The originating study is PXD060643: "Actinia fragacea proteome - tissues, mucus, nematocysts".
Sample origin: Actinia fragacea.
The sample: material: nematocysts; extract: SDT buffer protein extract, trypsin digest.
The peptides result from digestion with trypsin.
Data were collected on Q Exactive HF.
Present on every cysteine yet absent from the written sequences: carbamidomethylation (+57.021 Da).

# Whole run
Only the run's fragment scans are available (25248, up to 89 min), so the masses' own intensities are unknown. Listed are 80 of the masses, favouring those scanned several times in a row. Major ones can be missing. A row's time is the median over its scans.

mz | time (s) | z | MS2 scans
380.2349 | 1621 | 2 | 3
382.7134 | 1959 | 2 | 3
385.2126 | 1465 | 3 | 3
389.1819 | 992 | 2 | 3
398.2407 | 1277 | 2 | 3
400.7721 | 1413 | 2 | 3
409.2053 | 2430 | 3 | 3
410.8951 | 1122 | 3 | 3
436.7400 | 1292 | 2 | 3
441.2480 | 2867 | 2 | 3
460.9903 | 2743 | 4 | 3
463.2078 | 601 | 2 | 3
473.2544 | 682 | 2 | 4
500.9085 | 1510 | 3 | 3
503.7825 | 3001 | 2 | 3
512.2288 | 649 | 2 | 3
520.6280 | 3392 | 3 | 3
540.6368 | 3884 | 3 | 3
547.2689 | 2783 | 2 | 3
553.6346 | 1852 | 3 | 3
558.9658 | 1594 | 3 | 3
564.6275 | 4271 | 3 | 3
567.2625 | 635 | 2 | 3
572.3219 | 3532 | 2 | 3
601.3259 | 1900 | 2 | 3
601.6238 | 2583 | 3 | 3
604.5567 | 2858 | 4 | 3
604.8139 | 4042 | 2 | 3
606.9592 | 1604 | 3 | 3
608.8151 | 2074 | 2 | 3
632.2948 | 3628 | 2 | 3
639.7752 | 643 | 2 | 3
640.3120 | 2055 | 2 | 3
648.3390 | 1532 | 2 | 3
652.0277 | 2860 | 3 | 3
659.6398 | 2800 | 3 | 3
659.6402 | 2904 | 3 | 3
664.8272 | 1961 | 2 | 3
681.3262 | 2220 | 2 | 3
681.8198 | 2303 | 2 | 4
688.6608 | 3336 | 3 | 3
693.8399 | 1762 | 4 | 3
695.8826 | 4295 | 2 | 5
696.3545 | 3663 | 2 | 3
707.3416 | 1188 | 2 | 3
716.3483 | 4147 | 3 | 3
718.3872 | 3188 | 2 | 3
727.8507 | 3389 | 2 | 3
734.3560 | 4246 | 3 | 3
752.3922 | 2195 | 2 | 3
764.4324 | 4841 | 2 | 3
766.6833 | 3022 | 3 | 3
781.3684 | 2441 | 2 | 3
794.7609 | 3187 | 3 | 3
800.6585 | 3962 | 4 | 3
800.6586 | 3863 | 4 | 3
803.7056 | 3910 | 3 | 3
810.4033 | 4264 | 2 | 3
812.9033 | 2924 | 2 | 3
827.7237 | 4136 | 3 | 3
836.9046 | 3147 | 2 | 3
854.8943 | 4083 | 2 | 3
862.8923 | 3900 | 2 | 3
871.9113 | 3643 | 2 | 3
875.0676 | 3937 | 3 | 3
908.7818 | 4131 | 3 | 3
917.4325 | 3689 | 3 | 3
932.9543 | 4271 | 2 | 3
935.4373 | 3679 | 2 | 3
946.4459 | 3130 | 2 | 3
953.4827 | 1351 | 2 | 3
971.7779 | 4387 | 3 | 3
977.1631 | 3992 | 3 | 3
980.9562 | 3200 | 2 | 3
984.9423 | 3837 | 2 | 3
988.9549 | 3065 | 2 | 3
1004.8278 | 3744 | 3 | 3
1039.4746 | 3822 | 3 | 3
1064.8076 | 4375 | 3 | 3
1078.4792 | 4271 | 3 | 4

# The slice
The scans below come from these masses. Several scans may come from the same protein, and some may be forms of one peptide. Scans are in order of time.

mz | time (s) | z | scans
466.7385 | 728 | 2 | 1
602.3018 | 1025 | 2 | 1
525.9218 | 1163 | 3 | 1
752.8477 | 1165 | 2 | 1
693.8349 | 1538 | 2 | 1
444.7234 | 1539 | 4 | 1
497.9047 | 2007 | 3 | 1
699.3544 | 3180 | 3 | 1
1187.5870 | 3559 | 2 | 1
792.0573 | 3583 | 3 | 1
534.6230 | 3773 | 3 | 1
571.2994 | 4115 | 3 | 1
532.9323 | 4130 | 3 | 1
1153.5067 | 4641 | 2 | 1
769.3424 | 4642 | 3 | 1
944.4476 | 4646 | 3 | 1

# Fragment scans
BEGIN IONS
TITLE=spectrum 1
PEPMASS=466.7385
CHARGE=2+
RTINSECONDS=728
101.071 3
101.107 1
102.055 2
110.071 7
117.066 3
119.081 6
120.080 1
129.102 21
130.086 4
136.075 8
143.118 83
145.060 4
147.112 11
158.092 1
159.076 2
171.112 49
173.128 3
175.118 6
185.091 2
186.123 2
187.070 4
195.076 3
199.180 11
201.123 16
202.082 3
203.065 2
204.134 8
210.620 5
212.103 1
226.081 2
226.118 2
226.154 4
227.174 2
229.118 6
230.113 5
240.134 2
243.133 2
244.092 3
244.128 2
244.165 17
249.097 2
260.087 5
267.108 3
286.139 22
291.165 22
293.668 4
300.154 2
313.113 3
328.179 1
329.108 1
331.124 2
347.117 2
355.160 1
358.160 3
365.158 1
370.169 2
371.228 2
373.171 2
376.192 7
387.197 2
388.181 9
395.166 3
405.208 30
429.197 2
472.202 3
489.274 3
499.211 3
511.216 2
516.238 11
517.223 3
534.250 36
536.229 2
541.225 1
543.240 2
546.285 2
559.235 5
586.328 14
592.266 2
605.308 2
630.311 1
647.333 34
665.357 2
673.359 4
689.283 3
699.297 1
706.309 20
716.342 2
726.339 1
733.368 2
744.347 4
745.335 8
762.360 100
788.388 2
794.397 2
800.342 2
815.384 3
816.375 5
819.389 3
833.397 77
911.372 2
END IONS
Putative IDs:
- VADIENSGK [near certain]
Protein: Spectrin alpha chain, non-erythrocytic 1-like (LOC116308157, A0A6P8J9G7, Actinia tenebrosa)
Assignments:
147.112  y1
204.134  y2
291.165  y3
405.208  y4
534.250  y5
647.333  y6
762.360  y7
833.397  y8
171.112  b2
286.139  b3
129.102  y1-H2O
130.086  y1-NH3
186.123  y2-H2O
387.197  y4-H2O
388.181  y4-NH3
516.238  y5-H2O
517.223  y5-NH3
630.311  y6-NH3
744.347  y7-H2O
745.335  y7-NH3
373.171  y7-NH3²⁺
815.384  y8-H2O
816.375  y8-NH3
143.118  a2
117.066  int. SG-CO
145.060  int. SG
159.076  int. AD-CO
187.070  int. AD
201.123  int. DI-CO
202.082  int. NS
226.081  int. EN-H2O
229.118  int. DI
243.133  int. IE
244.092  int. EN
300.154  int. ADI
313.113  int. ENS-H2O
331.124  int. ENS
358.160  int. DIE
429.197  int. ADIE
472.202  int. DIEN
101.107  imm. K
102.055  imm. E

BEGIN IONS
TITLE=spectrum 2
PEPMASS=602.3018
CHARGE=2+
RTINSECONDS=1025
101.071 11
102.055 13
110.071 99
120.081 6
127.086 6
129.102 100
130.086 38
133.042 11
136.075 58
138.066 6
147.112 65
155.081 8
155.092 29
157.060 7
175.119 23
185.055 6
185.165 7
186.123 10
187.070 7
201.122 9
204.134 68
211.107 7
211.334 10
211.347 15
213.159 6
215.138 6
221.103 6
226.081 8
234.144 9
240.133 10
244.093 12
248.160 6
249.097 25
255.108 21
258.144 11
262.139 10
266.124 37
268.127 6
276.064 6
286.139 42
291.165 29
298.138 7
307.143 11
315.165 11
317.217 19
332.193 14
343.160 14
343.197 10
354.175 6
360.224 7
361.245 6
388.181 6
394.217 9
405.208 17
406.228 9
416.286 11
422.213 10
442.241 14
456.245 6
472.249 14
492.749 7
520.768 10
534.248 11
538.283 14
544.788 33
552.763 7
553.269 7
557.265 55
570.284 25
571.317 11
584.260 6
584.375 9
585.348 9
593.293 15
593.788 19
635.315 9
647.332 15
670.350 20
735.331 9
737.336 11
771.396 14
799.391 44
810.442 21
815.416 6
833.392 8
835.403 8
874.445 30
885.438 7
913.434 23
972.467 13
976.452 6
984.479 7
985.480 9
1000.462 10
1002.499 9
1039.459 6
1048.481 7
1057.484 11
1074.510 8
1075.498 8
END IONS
Against scan 1, this peptide measures about 271.13 Da heavier. The peaks in common include that scan's y1, y2, y3, y4, y5, y6 and y8. Moved by the same mass: scan 1's b2 to 442.241 (b4 here), b3 to 557.265 (b5 here).
Putative IDs:
- DRVADIENSGK [near certain]
Protein: Spectrin alpha chain, non-erythrocytic 1-like (LOC116308157, A0A6P8J9G7, Actinia tenebrosa)
Assignments:
147.112  y1
204.134  y2
291.165  y3
405.208  y4
534.248  y5
647.332  y6
833.392  y8
544.788  y10²⁺
442.241  b4
557.265  b5
670.350  b6
799.391  b7
913.434  b8
1000.462  b9
1057.484  b10
129.102  y1-H2O
130.086  y1-NH3
186.123  y2-H2O
388.181  y4-NH3
315.165  y6-H2O²⁺
255.108  b2-NH3
354.175  b3-NH3
771.396  a7
885.438  a8
972.467  a9
593.293  parent-H2O²⁺
593.788  parent-NH3²⁺
286.139  int. VAD
102.055  imm. E

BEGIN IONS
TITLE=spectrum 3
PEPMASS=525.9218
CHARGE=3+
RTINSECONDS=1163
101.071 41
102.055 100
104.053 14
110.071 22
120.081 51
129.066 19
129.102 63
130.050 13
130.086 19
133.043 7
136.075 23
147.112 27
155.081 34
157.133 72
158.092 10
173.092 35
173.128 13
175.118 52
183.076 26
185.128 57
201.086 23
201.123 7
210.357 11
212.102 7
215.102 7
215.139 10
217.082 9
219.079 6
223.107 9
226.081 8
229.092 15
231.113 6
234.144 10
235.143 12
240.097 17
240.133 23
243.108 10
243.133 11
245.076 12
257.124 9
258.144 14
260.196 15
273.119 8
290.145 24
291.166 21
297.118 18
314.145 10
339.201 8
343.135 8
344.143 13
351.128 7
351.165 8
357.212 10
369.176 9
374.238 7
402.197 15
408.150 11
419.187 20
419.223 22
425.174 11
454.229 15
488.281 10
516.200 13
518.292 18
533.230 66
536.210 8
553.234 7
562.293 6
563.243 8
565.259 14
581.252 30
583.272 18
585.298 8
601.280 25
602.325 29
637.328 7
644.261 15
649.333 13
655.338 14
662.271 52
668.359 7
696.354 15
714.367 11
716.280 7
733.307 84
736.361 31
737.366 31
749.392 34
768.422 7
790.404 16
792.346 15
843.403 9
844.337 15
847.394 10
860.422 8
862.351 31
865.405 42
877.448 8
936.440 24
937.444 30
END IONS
Putative IDs:
- EANQQQQFNNNIK [near certain]
Protein: Spectrin alpha chain, non-erythrocytic 1-like (LOC116308157, A0A6P8J9G7, Actinia tenebrosa)
Assignments:
147.112  y1
260.196  y2
374.238  y3
488.281  y4
602.325  y5
749.392  y6
877.448  y7
201.086  b2
129.102  y1-H2O
130.086  y1-NH3
357.212  y3-NH3
585.298  y5-NH3
860.422  y7-NH3
183.076  b2-H2O
297.118  b3-H2O
425.174  b4-H2O
553.234  b5-H2O
102.055  a1
173.092  a2
314.145  int. ANQ
343.135  int. NNN
101.071  imm. Q
120.081  imm. F
Probable co-eluting peptide: EKVDEIEAENEDR (3+, m/z 525.91): y1 175.118, b2 258.144, y2 290.145, y3 419.187, y4 533.230, b5 601.280, y5 662.271, b6 714.367, y6 733.307, b7 843.403, y7 862.351

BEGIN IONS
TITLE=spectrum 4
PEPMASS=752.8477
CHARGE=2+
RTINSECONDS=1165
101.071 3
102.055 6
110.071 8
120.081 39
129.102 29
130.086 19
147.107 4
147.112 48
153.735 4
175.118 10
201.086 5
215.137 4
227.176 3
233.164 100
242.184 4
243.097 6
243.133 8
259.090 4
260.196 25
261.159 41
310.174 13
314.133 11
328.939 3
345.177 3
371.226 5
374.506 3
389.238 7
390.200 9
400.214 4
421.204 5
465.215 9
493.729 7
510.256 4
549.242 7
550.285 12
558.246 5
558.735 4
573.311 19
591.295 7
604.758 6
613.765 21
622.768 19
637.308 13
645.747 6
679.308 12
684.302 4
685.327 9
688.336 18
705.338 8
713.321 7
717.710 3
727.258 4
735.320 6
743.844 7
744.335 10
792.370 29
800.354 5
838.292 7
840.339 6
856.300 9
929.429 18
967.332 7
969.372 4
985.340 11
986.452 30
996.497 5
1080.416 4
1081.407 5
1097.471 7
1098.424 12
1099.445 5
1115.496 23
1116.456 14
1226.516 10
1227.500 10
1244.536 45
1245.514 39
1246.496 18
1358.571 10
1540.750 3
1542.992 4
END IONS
Putative IDs:
- FIEEGHSNSDEIK [near certain]
Protein: Spectrin alpha chain, non-erythrocytic 1-like (LOC116308157, A0A6P8J9G7, Actinia tenebrosa)
Assignments:
147.112  y1
260.196  y2
389.238  y3
591.295  y5
705.338  y6
792.370  y7
929.429  y8
465.215  y8²⁺
986.452  y9
493.729  y9²⁺
1115.496  y10
558.246  y10²⁺
1244.536  y11
622.768  y11²⁺
679.308  y12²⁺
261.159  b2
390.200  b3
713.321  b6
800.354  b7
1116.456  b10
558.735  b10²⁺
1358.571  b12
129.102  y1-H2O
130.086  y1-NH3
242.184  y2-H2O
371.226  y3-H2O
1097.471  y10-H2O
549.242  y10-H2O²⁺
1226.516  y11-H2O
613.765  y11-H2O²⁺
1227.500  b11-H2O
233.164  a2
685.327  a6
743.844  parent-H2O²⁺
744.335  parent-NH3²⁺
215.137  int. IE-CO
243.133  int. IE
259.090  int. EE
102.055  imm. E
110.071  imm. H
120.081  imm. F

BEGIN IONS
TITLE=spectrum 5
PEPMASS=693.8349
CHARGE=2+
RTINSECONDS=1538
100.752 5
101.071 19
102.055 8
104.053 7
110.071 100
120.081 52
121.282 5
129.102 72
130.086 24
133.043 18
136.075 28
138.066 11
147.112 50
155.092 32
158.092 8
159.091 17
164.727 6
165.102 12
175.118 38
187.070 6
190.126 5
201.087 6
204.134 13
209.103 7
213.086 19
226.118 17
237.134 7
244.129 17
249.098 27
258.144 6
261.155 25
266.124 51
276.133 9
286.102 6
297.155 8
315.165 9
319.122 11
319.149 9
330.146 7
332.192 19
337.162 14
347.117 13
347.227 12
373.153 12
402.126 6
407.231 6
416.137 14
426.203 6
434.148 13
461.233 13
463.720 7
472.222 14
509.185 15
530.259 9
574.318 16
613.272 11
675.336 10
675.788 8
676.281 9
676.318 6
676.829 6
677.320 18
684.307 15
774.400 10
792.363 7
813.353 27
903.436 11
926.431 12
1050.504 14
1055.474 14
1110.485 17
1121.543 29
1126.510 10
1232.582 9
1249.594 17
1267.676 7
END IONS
Putative IDs:
- HQAFEAEIEANK [near certain]
Protein: Spectrin alpha chain, non-erythrocytic 1-like (LOC116308157, A0A6P8J9G7, Actinia tenebrosa)
Assignments:
147.112  y1
261.155  y2
332.192  y3
461.233  y4
574.318  y5
774.400  y7
903.436  y8
1050.504  y9
1121.543  y10
1249.594  y11
266.124  b2
337.162  b3
613.272  b5
684.307  b6
813.353  b7
926.431  b8
463.720  b8²⁺
1055.474  b9
1126.510  b10
129.102  y1-H2O
130.086  y1-NH3
244.129  y2-NH3
315.165  y3-NH3
1232.582  y11-NH3
249.098  b2-NH3
319.149  b3-H2O
201.087  int. EA
101.071  imm. Q
102.055  imm. E
110.071  imm. H
120.081  imm. F

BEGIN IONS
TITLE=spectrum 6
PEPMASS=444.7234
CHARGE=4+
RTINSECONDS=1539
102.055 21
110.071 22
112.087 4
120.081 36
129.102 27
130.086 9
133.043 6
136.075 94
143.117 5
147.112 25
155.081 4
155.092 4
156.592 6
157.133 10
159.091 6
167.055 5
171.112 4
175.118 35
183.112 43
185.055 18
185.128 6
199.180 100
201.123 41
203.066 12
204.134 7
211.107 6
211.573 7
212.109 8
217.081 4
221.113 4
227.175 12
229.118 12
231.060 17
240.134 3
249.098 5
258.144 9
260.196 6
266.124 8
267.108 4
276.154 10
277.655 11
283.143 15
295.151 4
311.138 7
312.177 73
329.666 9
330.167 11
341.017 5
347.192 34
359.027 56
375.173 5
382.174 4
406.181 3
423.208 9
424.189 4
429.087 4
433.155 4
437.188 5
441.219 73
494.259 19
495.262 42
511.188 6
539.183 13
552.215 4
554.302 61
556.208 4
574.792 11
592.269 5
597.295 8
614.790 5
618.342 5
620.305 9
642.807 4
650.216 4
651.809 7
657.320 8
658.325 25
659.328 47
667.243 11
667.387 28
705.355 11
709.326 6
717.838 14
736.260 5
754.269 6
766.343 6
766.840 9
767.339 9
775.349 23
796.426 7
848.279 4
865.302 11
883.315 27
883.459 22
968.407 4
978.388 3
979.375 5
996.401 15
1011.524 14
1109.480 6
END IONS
Putative IDs:
- LIDDGNHQSELIEHR [near certain]
Protein: Spectrin alpha chain, non-erythrocytic 1-like (LOC116308157, A0A6P8J9G7, Actinia tenebrosa)
Assignments:
175.118  y1
312.177  y2
156.592  y2²⁺
441.219  y3
221.113  y3²⁺
554.302  y4
277.655  y4²⁺
667.387  y5
796.426  y6
883.459  y7
1011.524  y8
574.792  y9²⁺
717.838  y12²⁺
775.349  y13²⁺
227.175  b2
1109.480  b10
295.151  y2-NH3
423.208  y3-H2O
424.189  y3-NH3
212.109  y3-H2O²⁺
651.809  y11-NH3²⁺
709.326  y12-NH3²⁺
766.343  y13-H2O²⁺
766.840  y13-NH3²⁺
659.328  b12-H2O²⁺
199.180  a2
201.123  int. ID-CO
203.066  int. DD-CO
217.081  int. SE
229.118  int. ID
231.060  int. DD
249.098  int. EH-H2O
266.124  int. HQ
267.108  int. EH
330.167  int. SEL
437.188  int. GNHQ
102.055  imm. E
110.071  imm. H
112.087  imm. R-NH3
767.339  y13-NH3²⁺+i

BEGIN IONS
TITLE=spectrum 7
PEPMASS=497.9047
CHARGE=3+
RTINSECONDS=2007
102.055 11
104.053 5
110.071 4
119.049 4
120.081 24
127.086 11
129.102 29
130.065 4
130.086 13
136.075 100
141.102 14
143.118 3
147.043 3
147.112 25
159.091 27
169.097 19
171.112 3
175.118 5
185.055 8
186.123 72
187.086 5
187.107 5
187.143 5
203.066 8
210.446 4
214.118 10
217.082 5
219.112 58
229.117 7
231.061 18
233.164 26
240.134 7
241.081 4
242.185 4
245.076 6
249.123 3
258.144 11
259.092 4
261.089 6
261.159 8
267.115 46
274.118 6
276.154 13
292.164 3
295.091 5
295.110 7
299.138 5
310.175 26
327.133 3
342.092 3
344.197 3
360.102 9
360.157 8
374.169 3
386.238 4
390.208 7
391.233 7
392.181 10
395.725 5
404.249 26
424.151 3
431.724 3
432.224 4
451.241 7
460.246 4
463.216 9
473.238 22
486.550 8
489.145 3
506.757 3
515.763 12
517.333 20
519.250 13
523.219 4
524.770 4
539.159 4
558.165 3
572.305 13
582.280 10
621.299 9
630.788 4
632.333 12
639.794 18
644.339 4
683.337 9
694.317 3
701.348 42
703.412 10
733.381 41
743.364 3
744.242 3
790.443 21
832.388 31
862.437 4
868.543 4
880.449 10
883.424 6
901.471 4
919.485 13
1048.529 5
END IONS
Putative IDs:
- NVDDEESWIKEK [near certain]
Protein: Spectrin alpha chain, non-erythrocytic 1-like (LOC116308157, A0A6P8J9G7, Actinia tenebrosa)
Assignments:
147.112  y1
276.154  y2
404.249  y3
517.333  y4
703.412  y5
790.443  y6
395.725  y6²⁺
919.485  y7
460.246  y7²⁺
1048.529  y8
524.770  y8²⁺
582.280  y9²⁺
639.794  y10²⁺
214.118  b2
129.102  y1-H2O
130.086  y1-NH3
258.144  y2-H2O
386.238  y3-H2O
901.471  y7-H2O
451.241  y7-H2O²⁺
515.763  y8-H2O²⁺
630.788  y10-H2O²⁺
186.123  a2
342.092  int. DDE-H2O
360.102  int. DDE
489.145  int. DDEE
102.055  imm. E
159.091  imm. W

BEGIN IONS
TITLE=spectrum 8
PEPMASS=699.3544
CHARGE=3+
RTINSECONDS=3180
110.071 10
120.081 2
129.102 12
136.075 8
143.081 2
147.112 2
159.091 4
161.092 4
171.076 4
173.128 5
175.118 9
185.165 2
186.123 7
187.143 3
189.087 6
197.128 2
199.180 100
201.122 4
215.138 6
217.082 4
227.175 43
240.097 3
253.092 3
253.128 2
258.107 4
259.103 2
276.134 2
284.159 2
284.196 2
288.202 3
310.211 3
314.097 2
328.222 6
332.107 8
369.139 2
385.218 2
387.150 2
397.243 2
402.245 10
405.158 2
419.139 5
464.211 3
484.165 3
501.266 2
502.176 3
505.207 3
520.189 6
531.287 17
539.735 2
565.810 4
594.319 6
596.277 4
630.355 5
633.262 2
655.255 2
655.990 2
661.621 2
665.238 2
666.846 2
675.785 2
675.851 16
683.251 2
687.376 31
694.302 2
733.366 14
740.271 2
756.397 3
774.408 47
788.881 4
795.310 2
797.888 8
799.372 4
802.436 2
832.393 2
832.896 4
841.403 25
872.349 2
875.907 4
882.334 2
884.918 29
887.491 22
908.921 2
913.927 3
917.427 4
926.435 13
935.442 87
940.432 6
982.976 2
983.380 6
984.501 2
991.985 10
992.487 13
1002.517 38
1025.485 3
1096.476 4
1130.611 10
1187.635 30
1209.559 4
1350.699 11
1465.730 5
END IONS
Putative IDs:
- LLTSSEDYGKDLSGVENLR [near certain]
Protein: Spectrin alpha chain, non-erythrocytic 1-like (LOC116308157, A0A6P8J9G7, Actinia tenebrosa)
Assignments:
175.118  y1
288.202  y2
402.245  y3
531.287  y4
630.355  y5
687.376  y6
774.408  y7
887.491  y8
1002.517  y9
1130.611  y10
565.810  y10²⁺
1187.635  y11
594.319  y11²⁺
1350.699  y12
675.851  y12²⁺
1465.730  y13
733.366  y13²⁺
797.888  y14²⁺
841.403  y15²⁺
884.918  y16²⁺
935.442  y17²⁺
991.985  y18²⁺
227.175  b2
328.222  b3
1209.559  b11
385.218  y3-NH3
756.397  y7-H2O
984.501  y9-H2O
666.846  y12-H2O²⁺
788.881  y14-H2O²⁺
832.393  y15-H2O²⁺
832.896  y15-NH3²⁺
875.907  y16-H2O²⁺
926.435  y17-H2O²⁺
982.976  y18-H2O²⁺
310.211  b3-H2O
397.243  b4-H2O
596.277  b11-H2O²⁺
199.180  a2
161.092  int. TS-CO
171.076  int. TS-H2O
173.128  int. LS-CO
186.123  int. GK
187.143  int. LT-CO
189.087  int. TS
197.128  int. LT-H2O
201.122  int. LS
215.138  int. LT
217.082  int. SE
314.097  int. SED-H2O
332.107  int. SED
405.158  int. TSSE
419.139  int. SSED
464.211  int. DYGK
136.075  imm. Y
992.487  y18²⁺+i

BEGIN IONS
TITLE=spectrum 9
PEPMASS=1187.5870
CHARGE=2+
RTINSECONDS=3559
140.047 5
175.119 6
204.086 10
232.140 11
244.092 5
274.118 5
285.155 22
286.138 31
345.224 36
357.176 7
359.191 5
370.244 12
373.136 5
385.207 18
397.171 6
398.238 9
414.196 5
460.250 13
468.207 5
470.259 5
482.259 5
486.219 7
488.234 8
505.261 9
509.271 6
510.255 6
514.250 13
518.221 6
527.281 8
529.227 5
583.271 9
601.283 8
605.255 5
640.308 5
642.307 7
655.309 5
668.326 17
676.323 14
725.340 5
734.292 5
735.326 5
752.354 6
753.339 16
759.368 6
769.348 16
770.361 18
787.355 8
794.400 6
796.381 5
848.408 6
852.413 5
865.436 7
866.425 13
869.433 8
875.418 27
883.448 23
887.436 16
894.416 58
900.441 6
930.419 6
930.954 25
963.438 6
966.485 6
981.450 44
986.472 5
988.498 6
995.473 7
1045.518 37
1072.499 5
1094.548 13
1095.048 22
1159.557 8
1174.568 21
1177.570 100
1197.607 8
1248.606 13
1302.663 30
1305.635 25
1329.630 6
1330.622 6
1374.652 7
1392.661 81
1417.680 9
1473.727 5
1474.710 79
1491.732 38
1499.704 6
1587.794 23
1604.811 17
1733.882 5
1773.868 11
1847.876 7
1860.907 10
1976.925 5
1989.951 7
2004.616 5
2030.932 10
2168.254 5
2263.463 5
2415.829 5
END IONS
Putative IDs:
- ADVVESWIGDKEGIAQSEDIGR [very likely]
Protein: Spectrin alpha chain, non-erythrocytic 1-like (LOC116308157, A0A6P8J9G7, Actinia tenebrosa)
Assignments:
175.119  y1
232.140  y2
345.224  y3
460.250  y4
676.323  y6
875.418  y8
988.498  y9
1045.518  y10
1174.568  y11
1302.663  y12
1417.680  y13
1474.710  y14
1587.794  y15
794.400  y15²⁺
1773.868  y16
887.436  y16²⁺
1860.907  y17
930.954  y17²⁺
1989.951  y18
995.473  y18²⁺
1094.548  y20²⁺
286.138  b3
385.207  b4
514.250  b5
601.283  b6
787.355  b7
900.441  b8
1072.499  b10
1329.630  b12
986.472  y18-H2O²⁺
583.271  b6-H2O
769.348  b7-H2O
759.368  a7
1095.048  y20²⁺+i
1330.622  b12+i

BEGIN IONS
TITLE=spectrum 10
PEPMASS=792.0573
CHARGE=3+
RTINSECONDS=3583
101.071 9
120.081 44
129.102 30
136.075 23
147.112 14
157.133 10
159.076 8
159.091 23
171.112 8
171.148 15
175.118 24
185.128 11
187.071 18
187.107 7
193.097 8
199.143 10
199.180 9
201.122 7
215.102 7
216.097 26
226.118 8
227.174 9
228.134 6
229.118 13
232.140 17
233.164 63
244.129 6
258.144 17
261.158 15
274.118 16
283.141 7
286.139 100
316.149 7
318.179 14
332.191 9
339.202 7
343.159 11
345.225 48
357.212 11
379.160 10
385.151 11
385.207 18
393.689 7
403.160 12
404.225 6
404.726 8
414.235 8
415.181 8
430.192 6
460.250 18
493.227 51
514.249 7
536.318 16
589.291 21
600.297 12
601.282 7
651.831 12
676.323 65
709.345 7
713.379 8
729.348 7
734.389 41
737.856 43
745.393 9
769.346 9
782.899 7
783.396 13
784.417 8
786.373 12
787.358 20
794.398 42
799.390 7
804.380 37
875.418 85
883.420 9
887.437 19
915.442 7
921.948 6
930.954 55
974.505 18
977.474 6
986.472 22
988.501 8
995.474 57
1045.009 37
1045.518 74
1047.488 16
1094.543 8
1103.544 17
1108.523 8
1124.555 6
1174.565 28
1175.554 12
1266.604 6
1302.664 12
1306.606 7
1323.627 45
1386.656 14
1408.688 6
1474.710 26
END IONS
Same neutral mass as scan 9, in a different charge state and at about the same time. The peaks in common include that scan's y11, y12, y14, y15²⁺, y16²⁺, y17²⁺, y18²⁺ and y20²⁺.
Putative IDs:
- ADVVESWIGDKEGIAQSEDIGR [near certain]
Protein: Spectrin alpha chain, non-erythrocytic 1-like (LOC116308157, A0A6P8J9G7, Actinia tenebrosa)
Assignments:
175.118  y1
232.140  y2
345.225  y3
460.250  y4
589.291  y5
676.323  y6
804.380  y7
875.418  y8
988.501  y9
1045.518  y10
1174.565  y11
1302.664  y12
651.831  y12²⁺
709.345  y13²⁺
1474.710  y14
737.856  y14²⁺
794.398  y15²⁺
887.437  y16²⁺
930.954  y17²⁺
995.474  y18²⁺
1045.009  y19²⁺
1094.543  y20²⁺
187.071  b2
286.139  b3
385.207  b4
514.249  b5
601.282  b6
787.358  b7
1386.656  b13
393.689  y7-H2O²⁺
729.348  y14-NH3²⁺
921.948  y17-H2O²⁺
986.472  y18-H2O²⁺
769.346  b7-H2O
159.076  a2
258.144  a3
357.212  a4
786.373  parent-NH3³⁺
157.133  int. IA-CO
171.112  int. IG
171.148  int. VV-CO
185.128  int. IA
187.107  int. DV-CO
199.143  int. VV
201.122  int. VE-CO
215.102  int. DV
216.097  int. QS
229.118  int. VE
244.129  int. DK
274.118  int. SW
316.149  int. VES
385.151  int. ESW-H2O
403.160  int. ESW
414.235  int. IGDK
415.181  int. EDIG
430.192  int. GDKE
101.071  imm. Q
159.091  imm. W

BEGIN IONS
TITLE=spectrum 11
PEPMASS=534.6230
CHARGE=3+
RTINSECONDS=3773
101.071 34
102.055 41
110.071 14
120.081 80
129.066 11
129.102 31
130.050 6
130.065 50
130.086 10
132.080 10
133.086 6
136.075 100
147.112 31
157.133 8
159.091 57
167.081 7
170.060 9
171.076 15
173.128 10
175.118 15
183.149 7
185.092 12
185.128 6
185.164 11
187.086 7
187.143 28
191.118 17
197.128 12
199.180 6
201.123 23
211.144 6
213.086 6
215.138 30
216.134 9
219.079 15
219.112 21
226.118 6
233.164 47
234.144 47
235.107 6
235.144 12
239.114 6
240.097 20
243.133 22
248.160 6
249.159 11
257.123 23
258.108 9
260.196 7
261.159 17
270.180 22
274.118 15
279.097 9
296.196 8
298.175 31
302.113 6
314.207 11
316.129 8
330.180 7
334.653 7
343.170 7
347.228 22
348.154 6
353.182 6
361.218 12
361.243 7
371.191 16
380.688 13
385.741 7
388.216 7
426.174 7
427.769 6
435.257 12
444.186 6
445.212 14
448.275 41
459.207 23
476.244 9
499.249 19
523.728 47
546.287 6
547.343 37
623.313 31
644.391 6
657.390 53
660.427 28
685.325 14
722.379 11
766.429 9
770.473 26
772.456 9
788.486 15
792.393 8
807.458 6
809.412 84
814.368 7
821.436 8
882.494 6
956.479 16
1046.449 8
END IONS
Putative IDs:
- LEQQWEQLVTISK [near certain]
Protein: Spectrin alpha chain, non-erythrocytic 1-like (LOC116308157, A0A6P8J9G7, Actinia tenebrosa)
Assignments:
147.112  y1
234.144  y2
347.228  y3
448.275  y4
547.343  y5
660.427  y6
788.486  y7
243.133  b2
371.191  b3
499.249  b4
685.325  b5
814.368  b6
129.102  y1-H2O
130.086  y1-NH3
216.134  y2-H2O
770.473  y7-H2O
385.741  y7-H2O²⁺
353.182  b3-H2O
215.138  a2
296.196  int. LVT-H2O
314.207  int. LVT
426.174  int. QWE-H2O
444.186  int. QWE
101.071  imm. Q
102.055  imm. E
159.091  imm. W
Probable co-eluting peptide: LFSVFDVSR (2+, m/z 535.29): y1 175.118, b2 261.159, y3 361.218, y4 476.244, y5 623.313, y6 722.379, y7 809.412, y8 956.479

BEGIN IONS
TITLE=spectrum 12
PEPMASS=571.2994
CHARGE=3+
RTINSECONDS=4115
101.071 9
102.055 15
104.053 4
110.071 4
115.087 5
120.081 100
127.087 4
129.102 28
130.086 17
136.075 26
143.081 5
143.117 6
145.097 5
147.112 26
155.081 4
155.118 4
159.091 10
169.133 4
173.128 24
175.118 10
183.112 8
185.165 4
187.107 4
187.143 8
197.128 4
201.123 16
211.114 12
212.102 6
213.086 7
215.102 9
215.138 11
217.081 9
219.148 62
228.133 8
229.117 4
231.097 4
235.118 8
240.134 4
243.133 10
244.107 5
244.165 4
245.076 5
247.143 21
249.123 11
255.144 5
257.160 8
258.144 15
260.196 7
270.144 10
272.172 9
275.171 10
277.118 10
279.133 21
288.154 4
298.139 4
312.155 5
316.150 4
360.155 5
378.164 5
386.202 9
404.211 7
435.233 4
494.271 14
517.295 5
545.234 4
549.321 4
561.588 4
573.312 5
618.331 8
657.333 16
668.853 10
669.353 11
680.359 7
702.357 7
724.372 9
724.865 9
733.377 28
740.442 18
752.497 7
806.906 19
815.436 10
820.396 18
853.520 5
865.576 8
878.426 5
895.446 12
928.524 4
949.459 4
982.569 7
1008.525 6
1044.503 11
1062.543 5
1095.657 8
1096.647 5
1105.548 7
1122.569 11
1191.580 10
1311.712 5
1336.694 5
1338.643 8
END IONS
Putative IDs:
- VFETINLGEGLIEQK with a sodium ion in place of a proton (+21.982 Da); the site is not settled [very likely]
Protein: Spectrin alpha chain, non-erythrocytic 1-like (LOC116308157, A0A6P8J9G7, Actinia tenebrosa)
Assignments:
147.112  y1
275.171  y2
270.144  y4²⁺
895.446  y8
1008.525  y9
1122.569  y10
618.331  y11²⁺
1336.694  y12
668.853  y12²⁺
733.377  y13²⁺
806.906  y14²⁺
247.143  b2
129.102  y1-H2O
130.086  y1-NH3
257.160  y2-H2O
258.144  y2-NH3
878.426  y8-NH3
1105.548  y10-NH3
724.372  y13-H2O²⁺
724.865  y13-NH3²⁺
219.148  a2
360.155  int. FET-H2O
378.164  int. FET
101.071  imm. Q
102.055  imm. E
120.081  imm. F
669.353  y12²⁺+i

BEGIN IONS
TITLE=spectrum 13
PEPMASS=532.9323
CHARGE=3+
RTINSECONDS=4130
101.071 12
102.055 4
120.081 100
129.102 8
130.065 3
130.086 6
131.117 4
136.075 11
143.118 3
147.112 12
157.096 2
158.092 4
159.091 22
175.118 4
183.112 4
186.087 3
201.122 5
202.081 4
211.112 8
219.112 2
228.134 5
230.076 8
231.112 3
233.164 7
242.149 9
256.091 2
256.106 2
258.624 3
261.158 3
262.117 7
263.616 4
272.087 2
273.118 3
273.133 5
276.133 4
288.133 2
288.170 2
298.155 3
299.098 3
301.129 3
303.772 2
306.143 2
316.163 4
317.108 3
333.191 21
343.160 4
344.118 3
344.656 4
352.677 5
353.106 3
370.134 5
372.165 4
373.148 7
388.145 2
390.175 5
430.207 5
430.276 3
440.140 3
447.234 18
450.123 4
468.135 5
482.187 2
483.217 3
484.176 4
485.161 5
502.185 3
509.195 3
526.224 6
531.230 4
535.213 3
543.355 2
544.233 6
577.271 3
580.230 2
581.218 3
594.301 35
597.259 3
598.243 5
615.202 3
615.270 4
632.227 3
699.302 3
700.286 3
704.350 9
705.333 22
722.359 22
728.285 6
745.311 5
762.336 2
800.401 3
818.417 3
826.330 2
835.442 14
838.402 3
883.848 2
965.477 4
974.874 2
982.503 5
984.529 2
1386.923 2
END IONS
Putative IDs:
- LNDNSAFLQFNWK [near certain]
Protein: Spectrin alpha chain, non-erythrocytic 1-like (LOC116308157, A0A6P8J9G7, Actinia tenebrosa)
Assignments:
147.112  y1
333.191  y2
447.234  y3
594.301  y4
722.359  y5
835.442  y6
982.503  y7
228.134  b2
343.160  b3
544.233  b5
615.270  b6
762.336  b7
129.102  y1-H2O
130.086  y1-NH3
316.163  y2-NH3
430.207  y3-NH3
577.271  y4-NH3
705.333  y5-NH3
818.417  y6-NH3
965.477  y7-NH3
526.224  b5-H2O
597.259  b6-H2O
598.243  b6-NH3
745.311  b7-NH3
202.081  int. NS
219.112  int. AF
230.076  int. ND
233.164  int. FL-CO
242.149  int. LQ
261.158  int. FL
262.117  int. FN
273.118  int. NSA
273.133  int. NW-CO
276.133  int. QF
288.133  int. SAF-H2O
299.098  int. DNS-H2O
301.129  int. NW
306.143  int. SAF
317.108  int. DNS
344.118  int. NDN
388.145  int. DNSA
390.175  int. QFN
101.071  imm. Q
120.081  imm. F
159.091  imm. W

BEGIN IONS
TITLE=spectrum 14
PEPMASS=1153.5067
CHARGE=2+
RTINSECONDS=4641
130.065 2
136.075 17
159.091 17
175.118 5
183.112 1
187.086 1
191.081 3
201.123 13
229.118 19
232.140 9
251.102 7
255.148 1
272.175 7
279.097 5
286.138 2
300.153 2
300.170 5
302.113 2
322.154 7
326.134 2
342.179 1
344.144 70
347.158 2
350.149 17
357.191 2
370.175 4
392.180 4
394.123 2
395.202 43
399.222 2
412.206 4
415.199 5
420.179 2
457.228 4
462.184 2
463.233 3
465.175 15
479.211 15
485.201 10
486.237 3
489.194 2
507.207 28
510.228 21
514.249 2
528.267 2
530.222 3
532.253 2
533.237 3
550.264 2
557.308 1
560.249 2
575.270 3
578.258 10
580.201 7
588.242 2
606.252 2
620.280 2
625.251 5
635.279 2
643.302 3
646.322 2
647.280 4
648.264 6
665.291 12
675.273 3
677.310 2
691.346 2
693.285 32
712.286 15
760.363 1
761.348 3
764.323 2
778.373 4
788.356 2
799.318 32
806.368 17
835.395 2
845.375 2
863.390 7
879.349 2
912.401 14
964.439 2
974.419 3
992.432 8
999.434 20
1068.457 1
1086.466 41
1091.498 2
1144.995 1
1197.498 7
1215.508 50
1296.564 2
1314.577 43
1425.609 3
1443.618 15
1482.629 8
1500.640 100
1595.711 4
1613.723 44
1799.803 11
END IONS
Putative IDs:
- DLDYWLGEVESSLSSDDYGR [near certain]
Protein: Spectrin alpha chain, non-erythrocytic 1-like (LOC116308157, A0A6P8J9G7, Actinia tenebrosa)
Assignments:
175.118  y1
232.140  y2
395.202  y3
510.228  y4
625.251  y5
712.286  y6
799.318  y7
912.401  y8
999.434  y9
1086.466  y10
1215.508  y11
1314.577  y12
1443.618  y13
1500.640  y14
1613.723  y15
1799.803  y16
229.118  b2
344.144  b3
507.207  b4
693.285  b5
806.368  b6
863.390  b7
992.432  b8
1091.498  b9
1068.457  y10-H2O
1197.498  y11-H2O
1296.564  y12-H2O
1425.609  y13-H2O
1482.629  y14-H2O
1595.711  y15-H2O
326.134  b3-H2O
489.194  b4-H2O
675.273  b5-H2O
788.356  b6-H2O
845.375  b7-H2O
974.419  b8-H2O
201.123  a2
479.211  a4
665.291  a5
778.373  a6
835.395  a7
964.439  a8
1144.995  parent-NH3²⁺
251.102  int. DY-CO
272.175  int. WL-CO
279.097  int. DY
286.138  int. GEV
300.153  int. LGE
300.170  int. WL
322.154  int. YW-CO
350.149  int. YW
357.191  int. WLG
392.180  int. LDY
394.123  int. DDY
399.222  int. LGEV
463.233  int. YWL
465.175  int. DYW
486.237  int. WLGE
578.258  int. LDYW
136.075  imm. Y
159.091  imm. W

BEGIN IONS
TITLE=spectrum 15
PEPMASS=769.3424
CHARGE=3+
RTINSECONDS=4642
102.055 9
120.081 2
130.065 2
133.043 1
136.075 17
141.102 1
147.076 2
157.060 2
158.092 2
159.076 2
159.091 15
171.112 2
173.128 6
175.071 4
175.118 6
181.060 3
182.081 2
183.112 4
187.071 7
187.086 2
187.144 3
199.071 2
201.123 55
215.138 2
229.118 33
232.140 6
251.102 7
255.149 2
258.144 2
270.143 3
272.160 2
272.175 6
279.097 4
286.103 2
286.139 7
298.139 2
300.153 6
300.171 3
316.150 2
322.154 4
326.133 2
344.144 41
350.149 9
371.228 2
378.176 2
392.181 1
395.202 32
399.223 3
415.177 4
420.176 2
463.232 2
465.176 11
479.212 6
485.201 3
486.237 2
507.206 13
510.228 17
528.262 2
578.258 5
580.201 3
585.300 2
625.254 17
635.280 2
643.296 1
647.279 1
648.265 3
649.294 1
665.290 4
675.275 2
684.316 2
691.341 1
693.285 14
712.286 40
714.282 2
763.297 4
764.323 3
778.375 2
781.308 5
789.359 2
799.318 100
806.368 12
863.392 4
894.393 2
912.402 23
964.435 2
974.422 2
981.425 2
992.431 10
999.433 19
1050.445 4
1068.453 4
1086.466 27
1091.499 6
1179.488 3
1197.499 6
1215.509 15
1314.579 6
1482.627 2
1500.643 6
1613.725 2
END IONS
Same neutral mass as scan 14, in a different charge state and at about the same time. The peaks in common include that scan's y7, y8, y9, y10, y11, y12, y14 and y15.
Putative IDs:
- DLDYWLGEVESSLSSDDYGR [near certain]
Protein: Spectrin alpha chain, non-erythrocytic 1-like (LOC116308157, A0A6P8J9G7, Actinia tenebrosa)
Assignments:
175.118  y1
232.140  y2
395.202  y3
510.228  y4
625.254  y5
712.286  y6
799.318  y7
912.402  y8
999.433  y9
1086.466  y10
1215.509  y11
1314.579  y12
1500.643  y14
1613.725  y15
229.118  b2
344.144  b3
507.206  b4
693.285  b5
806.368  b6
863.392  b7
992.431  b8
1091.499  b9
158.092  y1-NH3
378.176  y3-NH3
781.308  y7-H2O
894.393  y8-H2O
981.425  y9-H2O
1068.453  y10-H2O
1197.499  y11-H2O
1482.627  y14-H2O
326.133  b3-H2O
675.275  b5-H2O
974.422  b8-H2O
201.123  a2
316.150  a3
479.212  a4
665.290  a5
778.375  a6
964.435  a8
147.076  int. SS-CO
157.060  int. SS-H2O
159.076  int. GE-CO
171.112  int. LG
175.071  int. SS
187.071  int. GE
251.102  int. DY-CO
272.175  int. WL-CO
279.097  int. DY
286.139  int. GEV
300.153  int. LGE
300.171  int. WL
322.154  int. YW-CO
350.149  int. YW
392.181  int. LDY
399.223  int. LGEV
415.177  int. GEVE
463.232  int. YWL
465.176  int. DYW
486.237  int. WLGE
578.258  int. LDYW
102.055  imm. E
136.075  imm. Y
159.091  imm. W

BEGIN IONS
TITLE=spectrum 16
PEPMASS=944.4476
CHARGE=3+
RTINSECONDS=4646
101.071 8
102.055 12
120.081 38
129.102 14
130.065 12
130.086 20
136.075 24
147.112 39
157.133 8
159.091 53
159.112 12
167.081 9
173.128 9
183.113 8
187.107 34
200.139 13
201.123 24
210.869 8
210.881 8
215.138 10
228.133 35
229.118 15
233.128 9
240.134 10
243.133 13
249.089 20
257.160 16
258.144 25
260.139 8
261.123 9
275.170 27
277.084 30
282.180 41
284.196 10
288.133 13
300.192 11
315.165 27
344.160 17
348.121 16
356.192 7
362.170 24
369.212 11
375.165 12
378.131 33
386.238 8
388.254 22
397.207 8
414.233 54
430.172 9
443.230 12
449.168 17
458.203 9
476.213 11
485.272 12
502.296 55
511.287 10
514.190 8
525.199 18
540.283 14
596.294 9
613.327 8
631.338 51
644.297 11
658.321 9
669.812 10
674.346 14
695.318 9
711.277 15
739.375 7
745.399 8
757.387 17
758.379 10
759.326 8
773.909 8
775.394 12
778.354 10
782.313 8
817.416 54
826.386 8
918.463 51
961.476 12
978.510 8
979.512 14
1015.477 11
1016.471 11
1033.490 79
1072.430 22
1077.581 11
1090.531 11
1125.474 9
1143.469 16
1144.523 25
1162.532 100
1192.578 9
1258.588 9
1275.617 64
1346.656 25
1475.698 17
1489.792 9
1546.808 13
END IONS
Putative IDs:
- VSINPYTWFTM[Oxidation]EALEDTWENLQK [near certain]
Protein: Spectrin alpha chain, non-erythrocytic 1-like (LOC116308157, A0A6P8J9G7, Actinia tenebrosa)
Assignments:
147.112  y1
275.170  y2
388.254  y3
502.296  y4
631.338  y5
817.416  y6
918.463  y7
1033.490  y8
1162.532  y9
1275.617  y10
1346.656  y11
1475.698  y12
187.107  b2
300.192  b3
414.233  b4
511.287  b5
674.346  b6
775.394  b7
961.476  b8
129.102  y1-H2O
130.086  y1-NH3
257.160  y2-H2O
258.144  y2-NH3
485.272  y4-NH3
613.327  y5-H2O
1015.477  y8-H2O
1016.471  y8-NH3
1144.523  y9-H2O
1258.588  y10-NH3
282.180  b3-H2O
397.207  b4-NH3
757.387  b7-H2O
1090.531  b9-H2O
159.112  a2
386.238  a4
173.128  int. SI-CO
183.113  int. SI-H2O
200.139  int. IN-CO
201.123  int. SI
215.138  int. LE-CO
228.133  int. IN
233.128  int. PY-CO
243.133  int. LE
249.089  int. TM[Oxidation]
260.139  int. TW-CO
261.123  int. PY
277.084  int. M[Oxidation]E
288.133  int. TW
315.165  int. SIN
344.160  int. PYT-H2O
348.121  int. M[Oxidation]EA
356.192  int. NLQ
362.170  int. PYT
375.165  int. NPY
378.131  int. TM[Oxidation]E
430.172  int. WEN
449.168  int. TM[Oxidation]EA
476.213  int. NPYT
525.199  int. FTM[Oxidation]E
695.318  int. PYTWF
101.071  imm. Q
102.055  imm. E
120.081  imm. F
136.075  imm. Y
159.091  imm. W

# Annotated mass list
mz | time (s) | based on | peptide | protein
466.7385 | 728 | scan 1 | VADIENSGK | Spectrin alpha chain, non-erythrocytic 1-like (A0A6P8J9G7)
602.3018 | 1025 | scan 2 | DRVADIENSGK | Spectrin alpha chain, non-erythrocytic 1-like (A0A6P8J9G7)
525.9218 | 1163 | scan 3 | EANQQQQFNNNIK | Spectrin alpha chain, non-erythrocytic 1-like (A0A6P8J9G7)
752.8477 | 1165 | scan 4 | FIEEGHSNSDEIK | Spectrin alpha chain, non-erythrocytic 1-like (A0A6P8J9G7)
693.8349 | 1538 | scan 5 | HQAFEAEIEANK | Spectrin alpha chain, non-erythrocytic 1-like (A0A6P8J9G7)
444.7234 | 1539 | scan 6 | LIDDGNHQSELIEHR | Spectrin alpha chain, non-erythrocytic 1-like (A0A6P8J9G7)
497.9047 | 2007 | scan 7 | NVDDEESWIKEK | Spectrin alpha chain, non-erythrocytic 1-like (A0A6P8J9G7)
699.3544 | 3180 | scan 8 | LLTSSEDYGKDLSGVENLR | Spectrin alpha chain, non-erythrocytic 1-like (A0A6P8J9G7)
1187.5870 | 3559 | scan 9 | ADVVESWIGDKEGIAQSEDIGR | Spectrin alpha chain, non-erythrocytic 1-like (A0A6P8J9G7)
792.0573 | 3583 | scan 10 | ADVVESWIGDKEGIAQSEDIGR | Spectrin alpha chain, non-erythrocytic 1-like (A0A6P8J9G7)
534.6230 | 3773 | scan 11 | LEQQWEQLVTISK | Spectrin alpha chain, non-erythrocytic 1-like (A0A6P8J9G7)
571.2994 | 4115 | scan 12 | VFETINLGEGLIEQK, carrying a sodium ion in place of a proton (+21.982 Da) at an undetermined site | Spectrin alpha chain, non-erythrocytic 1-like (A0A6P8J9G7)
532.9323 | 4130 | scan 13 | LNDNSAFLQFNWK | Spectrin alpha chain, non-erythrocytic 1-like (A0A6P8J9G7)
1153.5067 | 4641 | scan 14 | DLDYWLGEVESSLSSDDYGR | Spectrin alpha chain, non-erythrocytic 1-like (A0A6P8J9G7)
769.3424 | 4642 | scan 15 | DLDYWLGEVESSLSSDDYGR | Spectrin alpha chain, non-erythrocytic 1-like (A0A6P8J9G7)
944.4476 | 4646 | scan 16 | VSINPYTWFTM[Oxidation]EALEDTWENLQK | Spectrin alpha chain, non-erythrocytic 1-like (A0A6P8J9G7)

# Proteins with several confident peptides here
- Scans 1, 2, 3, 4, 5, 6, 7, 8, 9, 10, 11, 12, 13, 14, 15 and 16: 14 peptides of Spectrin alpha chain, non-erythrocytic 1-like (LOC116308157, A0A6P8J9G7, Actinia tenebrosa). These scans cover residues 1538-1549, 1552-1566, 1582-1594, 1602-1634, 1718-1729, 1731-1749, 1776-1788, 1870-1880, 1882-1896, 1918-1952 and 2108-2130 of its 2414 residues.